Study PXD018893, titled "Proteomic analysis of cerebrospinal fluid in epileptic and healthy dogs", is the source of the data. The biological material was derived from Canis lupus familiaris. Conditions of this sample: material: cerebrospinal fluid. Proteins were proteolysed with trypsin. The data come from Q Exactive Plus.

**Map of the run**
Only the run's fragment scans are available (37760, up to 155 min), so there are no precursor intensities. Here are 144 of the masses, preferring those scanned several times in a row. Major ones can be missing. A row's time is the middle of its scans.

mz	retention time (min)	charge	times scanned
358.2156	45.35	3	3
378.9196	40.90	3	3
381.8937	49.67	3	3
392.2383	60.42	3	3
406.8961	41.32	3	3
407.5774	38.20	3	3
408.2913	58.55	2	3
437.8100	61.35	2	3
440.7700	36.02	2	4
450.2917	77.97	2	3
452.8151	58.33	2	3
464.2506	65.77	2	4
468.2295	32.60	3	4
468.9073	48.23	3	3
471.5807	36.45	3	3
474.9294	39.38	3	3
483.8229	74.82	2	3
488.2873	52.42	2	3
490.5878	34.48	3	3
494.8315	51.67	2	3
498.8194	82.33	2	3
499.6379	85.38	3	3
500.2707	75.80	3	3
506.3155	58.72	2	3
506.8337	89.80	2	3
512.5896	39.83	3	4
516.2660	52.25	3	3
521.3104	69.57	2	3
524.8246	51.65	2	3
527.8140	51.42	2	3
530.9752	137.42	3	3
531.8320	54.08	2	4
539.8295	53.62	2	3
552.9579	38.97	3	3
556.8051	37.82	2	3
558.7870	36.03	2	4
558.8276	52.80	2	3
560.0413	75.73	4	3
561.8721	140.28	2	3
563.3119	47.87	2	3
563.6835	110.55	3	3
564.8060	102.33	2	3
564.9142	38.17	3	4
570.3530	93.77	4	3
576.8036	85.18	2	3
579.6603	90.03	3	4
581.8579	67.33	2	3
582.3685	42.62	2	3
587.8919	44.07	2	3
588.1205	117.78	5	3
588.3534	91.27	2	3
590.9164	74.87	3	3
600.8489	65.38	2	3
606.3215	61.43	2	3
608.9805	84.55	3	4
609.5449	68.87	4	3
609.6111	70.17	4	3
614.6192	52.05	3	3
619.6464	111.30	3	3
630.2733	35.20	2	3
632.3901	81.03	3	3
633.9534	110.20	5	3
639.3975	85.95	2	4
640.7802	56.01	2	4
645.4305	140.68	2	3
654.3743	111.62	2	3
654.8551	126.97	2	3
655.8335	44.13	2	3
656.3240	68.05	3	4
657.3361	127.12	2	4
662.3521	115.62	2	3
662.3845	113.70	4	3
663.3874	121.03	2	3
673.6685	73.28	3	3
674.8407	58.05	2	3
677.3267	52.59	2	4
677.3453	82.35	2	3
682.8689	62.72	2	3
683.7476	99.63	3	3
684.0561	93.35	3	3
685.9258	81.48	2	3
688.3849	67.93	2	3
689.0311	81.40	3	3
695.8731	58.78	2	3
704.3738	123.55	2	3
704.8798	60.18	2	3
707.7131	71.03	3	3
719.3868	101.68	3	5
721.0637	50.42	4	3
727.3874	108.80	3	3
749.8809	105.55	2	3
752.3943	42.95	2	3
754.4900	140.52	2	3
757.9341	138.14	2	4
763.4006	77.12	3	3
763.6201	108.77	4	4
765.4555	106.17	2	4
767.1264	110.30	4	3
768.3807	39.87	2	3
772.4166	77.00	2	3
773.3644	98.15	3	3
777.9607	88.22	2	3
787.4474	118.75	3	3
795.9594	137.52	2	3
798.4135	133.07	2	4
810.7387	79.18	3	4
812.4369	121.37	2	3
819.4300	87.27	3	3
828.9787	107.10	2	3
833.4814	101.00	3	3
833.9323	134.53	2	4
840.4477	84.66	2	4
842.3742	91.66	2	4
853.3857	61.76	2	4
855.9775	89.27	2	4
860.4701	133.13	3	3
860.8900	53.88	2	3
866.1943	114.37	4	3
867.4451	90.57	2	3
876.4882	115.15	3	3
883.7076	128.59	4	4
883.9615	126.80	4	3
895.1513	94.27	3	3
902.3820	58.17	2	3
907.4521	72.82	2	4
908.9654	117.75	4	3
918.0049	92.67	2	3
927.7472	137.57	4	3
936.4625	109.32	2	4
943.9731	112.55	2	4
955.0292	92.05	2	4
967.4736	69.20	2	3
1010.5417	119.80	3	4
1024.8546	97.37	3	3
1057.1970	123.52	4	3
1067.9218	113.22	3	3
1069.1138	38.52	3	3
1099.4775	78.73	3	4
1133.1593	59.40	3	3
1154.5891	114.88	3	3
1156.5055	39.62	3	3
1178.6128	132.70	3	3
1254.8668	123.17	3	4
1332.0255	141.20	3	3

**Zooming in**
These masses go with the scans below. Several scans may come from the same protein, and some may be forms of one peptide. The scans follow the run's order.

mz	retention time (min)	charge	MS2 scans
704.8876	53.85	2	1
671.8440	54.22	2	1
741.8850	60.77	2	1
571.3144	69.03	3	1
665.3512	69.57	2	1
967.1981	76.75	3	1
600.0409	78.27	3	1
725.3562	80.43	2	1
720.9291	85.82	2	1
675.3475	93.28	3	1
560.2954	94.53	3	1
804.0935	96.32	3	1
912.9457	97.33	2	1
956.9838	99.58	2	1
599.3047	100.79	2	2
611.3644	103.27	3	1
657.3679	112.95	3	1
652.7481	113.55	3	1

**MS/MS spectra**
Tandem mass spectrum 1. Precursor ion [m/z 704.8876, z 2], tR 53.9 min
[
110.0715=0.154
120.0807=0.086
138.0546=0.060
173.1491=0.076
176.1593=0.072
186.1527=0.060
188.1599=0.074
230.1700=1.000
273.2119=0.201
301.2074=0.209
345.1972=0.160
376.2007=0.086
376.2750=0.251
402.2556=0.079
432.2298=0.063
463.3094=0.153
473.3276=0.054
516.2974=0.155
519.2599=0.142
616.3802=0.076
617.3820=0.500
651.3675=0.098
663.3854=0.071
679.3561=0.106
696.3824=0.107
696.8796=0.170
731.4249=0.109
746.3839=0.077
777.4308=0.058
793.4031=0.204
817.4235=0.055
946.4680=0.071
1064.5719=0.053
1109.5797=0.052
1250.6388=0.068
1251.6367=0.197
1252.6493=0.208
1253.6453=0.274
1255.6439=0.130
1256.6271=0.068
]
Call: [+229.1629]-DSSINAESK[+229.1629] [0.99]
Labelled peaks: whole tag 230.1700, b1 345.1972, y1 376.2750, b2 432.2298, y2 463.3094, b3 519.2599, y4 663.3854, precursor-NH3++ 696.3824, precursor-NH3++ 13C 696.8796, b5 746.3839, y5 777.4308, b6 817.4235, b7 946.4680, y8 1064.5719
Probably mixed in: [+229.1629]-ATNYNPGSK[+229.1629]/2 at m/z 705.39, with b2 402.2556, b3 516.2974, y4 617.3820, b4 679.3561, y5 731.4249, b5 793.4031, y8 1109.5797

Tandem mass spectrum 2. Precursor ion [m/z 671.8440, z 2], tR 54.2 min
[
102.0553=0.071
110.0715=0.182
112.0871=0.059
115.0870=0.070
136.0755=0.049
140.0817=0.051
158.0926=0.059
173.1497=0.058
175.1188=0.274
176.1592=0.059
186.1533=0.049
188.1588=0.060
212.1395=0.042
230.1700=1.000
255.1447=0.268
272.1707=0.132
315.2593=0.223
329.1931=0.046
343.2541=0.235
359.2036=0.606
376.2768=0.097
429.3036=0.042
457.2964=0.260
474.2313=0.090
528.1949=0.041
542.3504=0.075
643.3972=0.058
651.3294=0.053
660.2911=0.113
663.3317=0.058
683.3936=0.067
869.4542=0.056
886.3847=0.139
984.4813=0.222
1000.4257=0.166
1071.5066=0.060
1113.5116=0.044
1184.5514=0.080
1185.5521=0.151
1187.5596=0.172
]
Call: [+229.1629]-INPEGEDSPR [0.99]
Labelled peaks: immonium E 102.0553, immonium R-NH3 112.0871, y1-NH3 158.0926, y1 175.1188, whole tag 230.1700, y2-NH3 255.1447, y2 272.1707, a1 315.2593, b1 343.2541, y3 359.2036, a2 429.3036, b2 457.2964, y4 474.2313, int. PEGED 528.1949, y6 660.2911, precursor-NH3++ 663.3317, b4 683.3936, b6 869.4542, y8 886.3847, b7 984.4813, y9 1000.4257, b8 1071.5066

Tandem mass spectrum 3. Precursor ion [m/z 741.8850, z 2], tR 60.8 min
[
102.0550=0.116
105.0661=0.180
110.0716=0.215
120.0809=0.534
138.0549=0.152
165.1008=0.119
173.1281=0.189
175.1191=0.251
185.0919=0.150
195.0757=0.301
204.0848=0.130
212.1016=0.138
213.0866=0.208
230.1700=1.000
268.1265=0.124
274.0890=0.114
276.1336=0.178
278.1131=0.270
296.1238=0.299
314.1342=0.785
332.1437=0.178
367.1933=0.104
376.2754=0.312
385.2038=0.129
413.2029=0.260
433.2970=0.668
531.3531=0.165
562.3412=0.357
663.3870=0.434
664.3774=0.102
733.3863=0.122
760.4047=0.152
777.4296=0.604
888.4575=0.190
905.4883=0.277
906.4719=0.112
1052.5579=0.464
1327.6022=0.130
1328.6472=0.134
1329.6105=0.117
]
Call: ETTVFQNTEGK[+229.1629] [0.99]
Labelled peaks: a1 102.0550, immonium F 120.0809, b2-H2O 213.0866, whole tag 230.1700, int. FQ 276.1336, b3-H2O 314.1342, b3 332.1437, y1 376.2754, b4-H2O 413.2029, y2 433.2970, y3 562.3412, y4 663.3870, y5-NH3 760.4047, y5 777.4296, y6-NH3 888.4575, y6 905.4883, y7 1052.5579

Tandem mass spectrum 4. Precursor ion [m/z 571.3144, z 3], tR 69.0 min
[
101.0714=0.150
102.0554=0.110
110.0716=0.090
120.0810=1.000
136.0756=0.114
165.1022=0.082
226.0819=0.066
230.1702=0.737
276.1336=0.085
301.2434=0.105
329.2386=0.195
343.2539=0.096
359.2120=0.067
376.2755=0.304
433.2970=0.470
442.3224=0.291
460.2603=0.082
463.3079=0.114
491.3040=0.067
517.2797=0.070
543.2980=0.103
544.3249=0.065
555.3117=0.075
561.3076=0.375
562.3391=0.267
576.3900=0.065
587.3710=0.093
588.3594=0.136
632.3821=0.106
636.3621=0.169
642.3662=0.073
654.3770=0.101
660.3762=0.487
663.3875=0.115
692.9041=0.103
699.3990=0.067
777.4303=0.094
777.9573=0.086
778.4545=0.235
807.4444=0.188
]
Against scan 3, the neutral mass is about 229.17 Da heavier. The peaks in common include scan 3's y1, y2, y3, y4 and y5. Moved by the same mass: that scan's b3 to 561.3076.
Call: [+229.1629]-ETTVFQNTEGK[+229.1629] [0.99]
Labelled peaks: immonium Q 101.0714, immonium E 102.0554, immonium F 120.0810, whole tag 230.1702, int. FQ 276.1336, b1 359.2120, y1 376.2755, y2 433.2970, b2 460.2603, b3-H2O 543.2980, y3-H2O 544.3249, b3 561.3076, y3 562.3391, a4 632.3821, b4-H2O 642.3662, b4 660.3762, y4 663.3875, y5 777.4303, b5 807.4444

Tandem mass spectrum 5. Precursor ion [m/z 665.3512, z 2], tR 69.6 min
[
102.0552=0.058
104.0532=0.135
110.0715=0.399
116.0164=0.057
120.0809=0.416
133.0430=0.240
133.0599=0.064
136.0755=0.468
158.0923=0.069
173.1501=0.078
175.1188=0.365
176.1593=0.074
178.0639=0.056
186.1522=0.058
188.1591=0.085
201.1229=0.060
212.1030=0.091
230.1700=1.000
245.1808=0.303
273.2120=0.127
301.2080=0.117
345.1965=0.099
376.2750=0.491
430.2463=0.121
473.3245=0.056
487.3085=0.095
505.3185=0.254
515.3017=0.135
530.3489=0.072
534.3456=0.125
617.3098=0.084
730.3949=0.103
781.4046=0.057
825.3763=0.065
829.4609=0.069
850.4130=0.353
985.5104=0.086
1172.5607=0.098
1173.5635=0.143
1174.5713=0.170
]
Call: [+229.1629]-DGNTLVYYR [0.70]
Labelled peaks: immonium Y 136.0755, y1-NH3 158.0923, y1 175.1188, whole tag 230.1700, b1 345.1965, b4 617.3098, b5 730.3949, b6 829.4609, y8 985.5104

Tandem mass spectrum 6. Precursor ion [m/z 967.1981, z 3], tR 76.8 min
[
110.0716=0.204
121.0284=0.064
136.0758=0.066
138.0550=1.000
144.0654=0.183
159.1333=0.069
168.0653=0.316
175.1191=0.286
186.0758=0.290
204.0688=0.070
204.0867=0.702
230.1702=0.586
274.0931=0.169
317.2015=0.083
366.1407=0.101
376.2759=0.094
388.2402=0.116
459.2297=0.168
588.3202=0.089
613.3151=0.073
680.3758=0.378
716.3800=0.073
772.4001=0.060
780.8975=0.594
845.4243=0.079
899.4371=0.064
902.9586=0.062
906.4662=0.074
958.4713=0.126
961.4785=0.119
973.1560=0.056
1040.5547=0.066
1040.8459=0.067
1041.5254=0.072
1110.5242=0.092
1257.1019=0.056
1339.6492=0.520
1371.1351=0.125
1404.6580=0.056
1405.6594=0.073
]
Call: unassigned

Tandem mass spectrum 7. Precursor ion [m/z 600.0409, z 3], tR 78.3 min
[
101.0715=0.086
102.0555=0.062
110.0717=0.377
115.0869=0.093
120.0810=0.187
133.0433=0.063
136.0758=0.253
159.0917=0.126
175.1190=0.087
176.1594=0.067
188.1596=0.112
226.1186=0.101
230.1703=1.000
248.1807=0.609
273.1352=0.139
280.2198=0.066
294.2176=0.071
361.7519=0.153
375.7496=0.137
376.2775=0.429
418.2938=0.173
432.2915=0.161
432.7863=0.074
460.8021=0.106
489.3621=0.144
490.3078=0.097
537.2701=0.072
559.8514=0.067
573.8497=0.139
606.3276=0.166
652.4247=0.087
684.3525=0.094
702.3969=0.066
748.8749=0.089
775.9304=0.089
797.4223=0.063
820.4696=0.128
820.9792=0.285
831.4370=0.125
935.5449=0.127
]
Call: [+229.1629]-K[+229.1629]YLGPEYLK[+229.1629] [0.99]
Labelled peaks: immonium E 102.0555, immonium Y 136.0758, whole tag 230.1703, b1++ 294.2176, b2++ 375.7496, y1 376.2775, b3++ 432.2915, b4++ 460.8021, y2 489.3621, b6++ 573.8497, y3 652.4247, y6 935.5449

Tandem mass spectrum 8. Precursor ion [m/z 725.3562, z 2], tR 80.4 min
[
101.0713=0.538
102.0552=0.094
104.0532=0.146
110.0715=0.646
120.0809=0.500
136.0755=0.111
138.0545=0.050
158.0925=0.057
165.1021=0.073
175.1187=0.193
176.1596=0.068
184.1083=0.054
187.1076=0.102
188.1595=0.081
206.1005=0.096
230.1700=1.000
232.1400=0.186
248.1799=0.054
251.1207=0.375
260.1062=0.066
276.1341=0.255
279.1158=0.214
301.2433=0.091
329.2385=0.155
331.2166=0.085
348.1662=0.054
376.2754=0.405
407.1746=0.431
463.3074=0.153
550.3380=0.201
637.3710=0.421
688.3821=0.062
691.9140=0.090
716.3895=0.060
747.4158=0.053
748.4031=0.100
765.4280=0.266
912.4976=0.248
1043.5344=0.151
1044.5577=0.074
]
Call: MFQMFQSSSK[+229.1629] [0.99]
Labelled peaks: immonium Q 101.0713, immonium M 104.0532, immonium F 120.0809, whole tag 230.1700, a2 251.1207, int. QM 260.1062, int. FQ 276.1341, b2 279.1158, y1 376.2754, b3 407.1746, y2 463.3074, y3 550.3380, y4 637.3710, y5-H2O 747.4158, y5-NH3 748.4031, y5 765.4280, y6 912.4976, y7 1043.5344

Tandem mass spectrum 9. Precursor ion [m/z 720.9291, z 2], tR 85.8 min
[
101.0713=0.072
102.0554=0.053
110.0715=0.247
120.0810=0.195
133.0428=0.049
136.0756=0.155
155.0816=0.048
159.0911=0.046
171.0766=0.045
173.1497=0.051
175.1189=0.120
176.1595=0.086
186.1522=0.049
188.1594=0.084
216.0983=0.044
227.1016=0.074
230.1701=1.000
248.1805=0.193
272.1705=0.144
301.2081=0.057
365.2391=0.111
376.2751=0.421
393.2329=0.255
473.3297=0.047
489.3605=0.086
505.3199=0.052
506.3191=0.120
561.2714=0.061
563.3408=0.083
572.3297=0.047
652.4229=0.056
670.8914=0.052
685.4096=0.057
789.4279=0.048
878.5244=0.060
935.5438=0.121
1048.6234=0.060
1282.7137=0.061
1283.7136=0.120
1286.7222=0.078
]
Relative to scan 7, this peptide measures about 357.26 Da lighter. Recurring here: scan 7's y1, y2, y3 and y6.
Call: [+229.1629]-YLGPEYLK[+229.1629] [0.99]
Labelled peaks: immonium E 102.0554, immonium Y 136.0756, whole tag 230.1701, a1 365.2391, y1 376.2751, b1 393.2329, y2 489.3605, b2 506.3191, b3 563.3408, y3 652.4229, b5 789.4279, y5 878.5244, y6 935.5438, y7 1048.6234

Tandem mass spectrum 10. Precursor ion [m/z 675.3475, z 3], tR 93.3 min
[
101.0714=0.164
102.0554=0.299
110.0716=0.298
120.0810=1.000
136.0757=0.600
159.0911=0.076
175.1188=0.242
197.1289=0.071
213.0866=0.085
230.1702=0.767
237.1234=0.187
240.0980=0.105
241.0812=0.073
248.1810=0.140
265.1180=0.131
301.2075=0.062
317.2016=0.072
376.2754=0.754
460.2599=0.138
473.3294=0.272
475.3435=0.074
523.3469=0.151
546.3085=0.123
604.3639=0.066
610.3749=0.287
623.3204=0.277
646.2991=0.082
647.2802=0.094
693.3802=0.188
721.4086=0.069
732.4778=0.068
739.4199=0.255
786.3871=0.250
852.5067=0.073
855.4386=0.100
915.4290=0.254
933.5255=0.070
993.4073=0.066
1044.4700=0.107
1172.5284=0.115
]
Call: [+229.1629]-TEYYEEQIESFK[+229.1629] [0.99]
Labelled peaks: immonium Q 101.0714, immonium E 102.0554, immonium F 120.0810, immonium Y 136.0757, whole tag 230.1702, y1 376.2754, b2 460.2599, y2 523.3469, y3 610.3749, b3 623.3204, y4-H2O 721.4086, y4 739.4199, b4 786.3871, y5 852.5067, b5 915.4290, b6 1044.4700, b7 1172.5284

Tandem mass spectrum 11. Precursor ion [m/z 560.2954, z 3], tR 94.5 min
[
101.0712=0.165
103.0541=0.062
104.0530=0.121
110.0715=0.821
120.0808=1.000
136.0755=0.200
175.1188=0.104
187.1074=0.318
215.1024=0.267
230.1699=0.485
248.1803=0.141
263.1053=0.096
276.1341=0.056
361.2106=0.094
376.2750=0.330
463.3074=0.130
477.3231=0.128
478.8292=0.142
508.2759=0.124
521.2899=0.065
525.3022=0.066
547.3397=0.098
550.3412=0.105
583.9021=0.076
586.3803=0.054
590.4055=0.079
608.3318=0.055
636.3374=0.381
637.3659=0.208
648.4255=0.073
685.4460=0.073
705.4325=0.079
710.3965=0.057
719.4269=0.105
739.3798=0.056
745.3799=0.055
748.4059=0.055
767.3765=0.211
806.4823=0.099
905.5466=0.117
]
Relative to scan 8, the neutral mass is about 229.17 Da heavier. Shared peaks include scan 8's y1, y2, y3 and y4. Shifted by that mass: scan 8's b2 to 508.2759, b3 to 636.3374.
Call: [+229.1629]-MFQMFQSSSK[+229.1629] [0.99]
Labelled peaks: immonium Q 101.0712, immonium M 104.0530, immonium F 120.0808, whole tag 230.1699, int. FQ 276.1341, b1 361.2106, y1 376.2750, y2 463.3074, b2 508.2759, y3 550.3412, b3 636.3374, y4 637.3659, a4 739.3798, y5-NH3 748.4059, b4 767.3765

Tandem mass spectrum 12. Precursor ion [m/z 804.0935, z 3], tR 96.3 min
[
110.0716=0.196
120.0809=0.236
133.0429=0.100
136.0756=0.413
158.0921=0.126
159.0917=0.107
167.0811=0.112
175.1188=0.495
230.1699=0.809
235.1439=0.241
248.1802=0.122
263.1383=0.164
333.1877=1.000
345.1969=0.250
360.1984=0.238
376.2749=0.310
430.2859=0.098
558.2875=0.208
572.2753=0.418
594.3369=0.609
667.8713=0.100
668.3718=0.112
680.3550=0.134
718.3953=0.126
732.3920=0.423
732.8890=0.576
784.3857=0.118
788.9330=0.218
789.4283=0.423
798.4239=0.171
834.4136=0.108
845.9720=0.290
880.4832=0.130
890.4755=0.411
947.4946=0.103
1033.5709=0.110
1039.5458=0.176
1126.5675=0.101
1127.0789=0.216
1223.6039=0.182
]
Call: [+229.1629]-DLK[+229.1629]QEDFELLC[+57.0215]LDGTR [0.90]
Labelled peaks: immonium F 120.0809, immonium C(cam) 133.0429, y1-NH3 158.0921, y1 175.1188, whole tag 230.1699, y3 333.1877, b1 345.1969, a2 430.2859, b6++ 594.3369, b7++ 667.8713, b7++ 13C 668.3718, b8++ 732.3920, b8++ 13C 732.8890, b9++ 788.9330, precursor-NH3+++ 798.4239, y7 834.4136, y8 947.4946, b13++ 1039.5458, y10 1223.6039

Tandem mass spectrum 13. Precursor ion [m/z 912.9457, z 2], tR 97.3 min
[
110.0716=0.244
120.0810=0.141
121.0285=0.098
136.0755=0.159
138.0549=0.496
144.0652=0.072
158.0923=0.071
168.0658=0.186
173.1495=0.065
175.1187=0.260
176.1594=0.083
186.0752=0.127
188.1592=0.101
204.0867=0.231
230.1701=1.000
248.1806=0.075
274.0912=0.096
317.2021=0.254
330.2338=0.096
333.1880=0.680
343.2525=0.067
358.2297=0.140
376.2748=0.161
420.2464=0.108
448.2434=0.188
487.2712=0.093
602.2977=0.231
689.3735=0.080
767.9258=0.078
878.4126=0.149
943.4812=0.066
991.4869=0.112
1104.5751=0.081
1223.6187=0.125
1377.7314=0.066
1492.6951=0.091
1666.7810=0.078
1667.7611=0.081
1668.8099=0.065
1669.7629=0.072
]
Compared with scan 12, the neutral mass is about 585.38 Da lighter. The peaks in common include that scan's y1, y3 and y10.
Call: [+229.1629]-QEDFELLC[+57.0215]LDGTR [0.90]
Labelled peaks: immonium F 120.0810, y1-NH3 158.0923, y1 175.1187, whole tag 230.1701, a1 330.2338, y3 333.1880, b1 358.2297, b2 487.2712, b3 602.2977, b5 878.4126, b6 991.4869, b7 1104.5751, y10 1223.6187, b10 1492.6951

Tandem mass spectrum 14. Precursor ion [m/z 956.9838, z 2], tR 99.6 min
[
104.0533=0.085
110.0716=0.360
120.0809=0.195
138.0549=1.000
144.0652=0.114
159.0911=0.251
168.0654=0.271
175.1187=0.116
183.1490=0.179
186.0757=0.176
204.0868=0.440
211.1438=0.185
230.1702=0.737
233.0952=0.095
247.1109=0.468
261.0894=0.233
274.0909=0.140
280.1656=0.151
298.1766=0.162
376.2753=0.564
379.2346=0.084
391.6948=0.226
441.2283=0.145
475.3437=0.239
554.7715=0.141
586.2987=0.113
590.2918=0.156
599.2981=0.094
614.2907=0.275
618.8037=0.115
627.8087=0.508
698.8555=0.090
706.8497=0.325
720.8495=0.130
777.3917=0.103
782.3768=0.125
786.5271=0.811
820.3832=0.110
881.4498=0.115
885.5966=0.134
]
Call: [+229.1629]-SC[+57.0215]HPAVGTSAGWIIPM [0.99]
Labelled peaks: immonium M 104.0533, immonium H 110.0716, immonium W 159.0911, whole tag 230.1702, y2 247.1109, b9-H2O++ 554.7715, a3 586.2987, b10-H2O++ 590.2918, b10++ 599.2981, b3 614.2907, b11-H2O++ 618.8037, b11++ 627.8087, b12++ 720.8495, b13++ 777.3917, b5 782.3768, b6 881.4498

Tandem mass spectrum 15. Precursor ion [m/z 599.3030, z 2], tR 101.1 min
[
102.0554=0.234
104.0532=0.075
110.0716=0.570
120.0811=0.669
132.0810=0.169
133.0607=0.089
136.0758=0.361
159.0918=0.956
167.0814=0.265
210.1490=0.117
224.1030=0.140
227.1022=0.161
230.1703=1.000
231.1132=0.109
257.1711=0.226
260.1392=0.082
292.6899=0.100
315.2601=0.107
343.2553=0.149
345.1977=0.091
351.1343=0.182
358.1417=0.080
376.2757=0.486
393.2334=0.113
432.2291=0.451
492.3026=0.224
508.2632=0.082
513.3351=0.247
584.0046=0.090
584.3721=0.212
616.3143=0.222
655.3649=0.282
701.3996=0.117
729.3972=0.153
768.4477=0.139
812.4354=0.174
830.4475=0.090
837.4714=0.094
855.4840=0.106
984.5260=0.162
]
Call: [+229.1629]-SDPSLTWY [0.55]
Labelled peaks: immonium Y 136.0758, immonium W 159.0918, whole tag 230.1703, b2 432.2291, b4 616.3143, a5 701.3996, b5 729.3972, b6-H2O 812.4354, b6 830.4475

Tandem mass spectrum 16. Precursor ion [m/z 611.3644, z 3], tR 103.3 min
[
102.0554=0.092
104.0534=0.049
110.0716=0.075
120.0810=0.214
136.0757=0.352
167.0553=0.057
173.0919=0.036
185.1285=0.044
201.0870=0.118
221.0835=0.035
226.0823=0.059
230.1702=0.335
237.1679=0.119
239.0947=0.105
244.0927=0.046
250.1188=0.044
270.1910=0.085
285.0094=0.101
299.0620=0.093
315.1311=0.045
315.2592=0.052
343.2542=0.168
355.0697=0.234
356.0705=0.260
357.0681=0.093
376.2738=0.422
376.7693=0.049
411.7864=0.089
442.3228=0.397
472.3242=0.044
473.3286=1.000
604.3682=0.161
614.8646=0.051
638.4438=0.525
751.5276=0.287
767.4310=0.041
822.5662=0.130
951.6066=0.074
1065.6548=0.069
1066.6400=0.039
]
Call: [+229.1629]-LVPVLAENYMPK[+229.1629] [0.99]
Labelled peaks: immonium E 102.0554, immonium M 104.0534, immonium Y 136.0757, int. AE-CO 173.0919, int. LA 185.1285, int. AE 201.0870, int. EN-H2O 226.0823, whole tag 230.1702, y2++ 237.1679, int. EN 244.0927, int. AEN 315.1311, a1 315.2592, b1 343.2542, y1 376.2738, b2 442.3228, y2 473.3286, y3 604.3682, b4 638.4438, b5 751.5276, y4 767.4310, b6 822.5662, b7 951.6066, b8 1065.6548

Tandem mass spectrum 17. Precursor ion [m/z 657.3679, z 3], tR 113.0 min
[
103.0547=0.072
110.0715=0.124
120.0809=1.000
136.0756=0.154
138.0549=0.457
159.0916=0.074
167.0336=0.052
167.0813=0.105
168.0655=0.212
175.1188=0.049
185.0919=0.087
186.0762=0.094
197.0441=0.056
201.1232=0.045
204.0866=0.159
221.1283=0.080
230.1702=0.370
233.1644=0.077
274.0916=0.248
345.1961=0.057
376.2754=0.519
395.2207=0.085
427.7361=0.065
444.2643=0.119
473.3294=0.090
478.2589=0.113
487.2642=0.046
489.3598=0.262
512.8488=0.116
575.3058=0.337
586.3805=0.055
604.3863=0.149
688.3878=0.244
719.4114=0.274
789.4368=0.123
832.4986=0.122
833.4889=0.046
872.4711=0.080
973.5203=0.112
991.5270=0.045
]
Call: [+229.1629]-DVMLTTTFLDDIK[+229.1629] [0.99]
Labelled peaks: immonium F 120.0809, whole tag 230.1702, b1 345.1961, y1 376.2754, b2 444.2643, y2 489.3598, b3 575.3058, y3-H2O 586.3805, y3 604.3863, b4 688.3878, y4 719.4114, b5 789.4368, y5 832.4986, b6-H2O 872.4711, b7-H2O 973.5203, b7 991.5270

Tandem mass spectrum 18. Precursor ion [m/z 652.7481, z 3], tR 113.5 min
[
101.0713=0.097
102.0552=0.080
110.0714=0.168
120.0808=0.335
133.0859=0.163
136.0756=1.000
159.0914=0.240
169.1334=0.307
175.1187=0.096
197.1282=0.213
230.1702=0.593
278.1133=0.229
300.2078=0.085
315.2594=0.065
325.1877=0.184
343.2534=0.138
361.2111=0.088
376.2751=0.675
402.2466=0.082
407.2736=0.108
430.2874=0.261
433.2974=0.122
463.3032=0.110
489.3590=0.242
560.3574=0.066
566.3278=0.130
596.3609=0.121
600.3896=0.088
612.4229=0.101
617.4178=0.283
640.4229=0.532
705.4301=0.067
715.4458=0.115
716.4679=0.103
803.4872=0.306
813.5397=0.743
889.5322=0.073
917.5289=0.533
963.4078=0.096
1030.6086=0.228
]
Call: [+229.1629]-LSPIYNLIPVQIK[+229.1629] [0.99]
Labelled peaks: immonium Q 101.0713, immonium Y 136.0756, int. PV-CO 169.1334, int. PV 197.1282, whole tag 230.1702, int. YN 278.1133, a1 315.2594, int. PVQ 325.1877, b1 343.2534, y1 376.2751, y5++ 407.2736, b2 430.2874, y2 489.3590, y3-NH3 600.3896, y3 617.4178, b4 640.4229, y10++ 715.4458, b5 803.4872, y5 813.5397, a6 889.5322, b6 917.5289, b7 1030.6086

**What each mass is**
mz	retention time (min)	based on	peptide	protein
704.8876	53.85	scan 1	[+229.1629]-DSSINAESK[+229.1629]	Complement component C9 (A0A8C0SMY1)
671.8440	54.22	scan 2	[+229.1629]-INPEGEDSPR	Complement component C9 (A0A8C0SMY1)
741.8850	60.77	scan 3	ETTVFQNTEGK[+229.1629]	Transferrin-like domain-containing protein (A0A8I3SCJ9)
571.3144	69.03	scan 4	[+229.1629]-ETTVFQNTEGK[+229.1629]	Transferrin-like domain-containing protein (A0A8I3SCJ9)
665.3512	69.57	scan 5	[+229.1629]-DGNTLVYYR (uncertain)	Complement component C9 (A0A8C0SMY1), if the peptide is right
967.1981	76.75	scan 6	not assigned	-
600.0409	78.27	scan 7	[+229.1629]-K[+229.1629]YLGPEYLK[+229.1629]	Transferrin-like domain-containing protein (A0A8I3SCJ9)
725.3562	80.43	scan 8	MFQMFQSSSK[+229.1629]	Transferrin-like domain-containing protein (A0A8I3SCJ9)
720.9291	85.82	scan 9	[+229.1629]-YLGPEYLK[+229.1629]	Transferrin-like domain-containing protein (A0A8I3SCJ9)
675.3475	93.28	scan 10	[+229.1629]-TEYYEEQIESFK[+229.1629]	Complement component C9 (A0A8C0SMY1)
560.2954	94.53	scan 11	[+229.1629]-MFQMFQSSSK[+229.1629]	Transferrin-like domain-containing protein (A0A8I3SCJ9)
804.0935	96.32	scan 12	[+229.1629]-DLK[+229.1629]QEDFELLC[+57.0215]LDGTR	Transferrin-like domain-containing protein (A0A8I3SCJ9)
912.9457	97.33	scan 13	[+229.1629]-QEDFELLC[+57.0215]LDGTR	Transferrin-like domain-containing protein (A0A8I3SCJ9)
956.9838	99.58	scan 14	[+229.1629]-SC[+57.0215]HPAVGTSAGWIIPM	Transferrin-like domain-containing protein (A0A8I3SCJ9)
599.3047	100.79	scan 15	[+229.1629]-SDPSLTWY (uncertain)	Transferrin-like domain-containing protein (A0A8I3SCJ9), if the peptide is right
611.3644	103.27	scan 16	[+229.1629]-LVPVLAENYMPK[+229.1629]	Transferrin-like domain-containing protein (A0A8I3SCJ9)
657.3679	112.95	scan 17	[+229.1629]-DVMLTTTFLDDIK[+229.1629]	Complement component C9 (A0A8C0SMY1)
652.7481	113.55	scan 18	[+229.1629]-LSPIYNLIPVQIK[+229.1629]	Complement component C9 (A0A8C0SMY1)

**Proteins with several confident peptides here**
- Scans 1, 2, 10, 17 and 18: 5 peptides of Complement component C9 (C9, A0A8C0SMY1). These scans cover residues 215-226, 255-273, 316-328 and 477-489 of its 568 residues. Scan 5 may belong here too.
- Scans 3, 4, 7, 8, 9, 11, 12, 13, 14 and 16: 8 peptides of Transferrin-like domain-containing protein (LOC477072, A0A8I3SCJ9). These scans cover residues 421-432, 468-483, 556-566, 574-589, 638-647 and 669-677 of its 775 residues. Scan 15 may belong here too.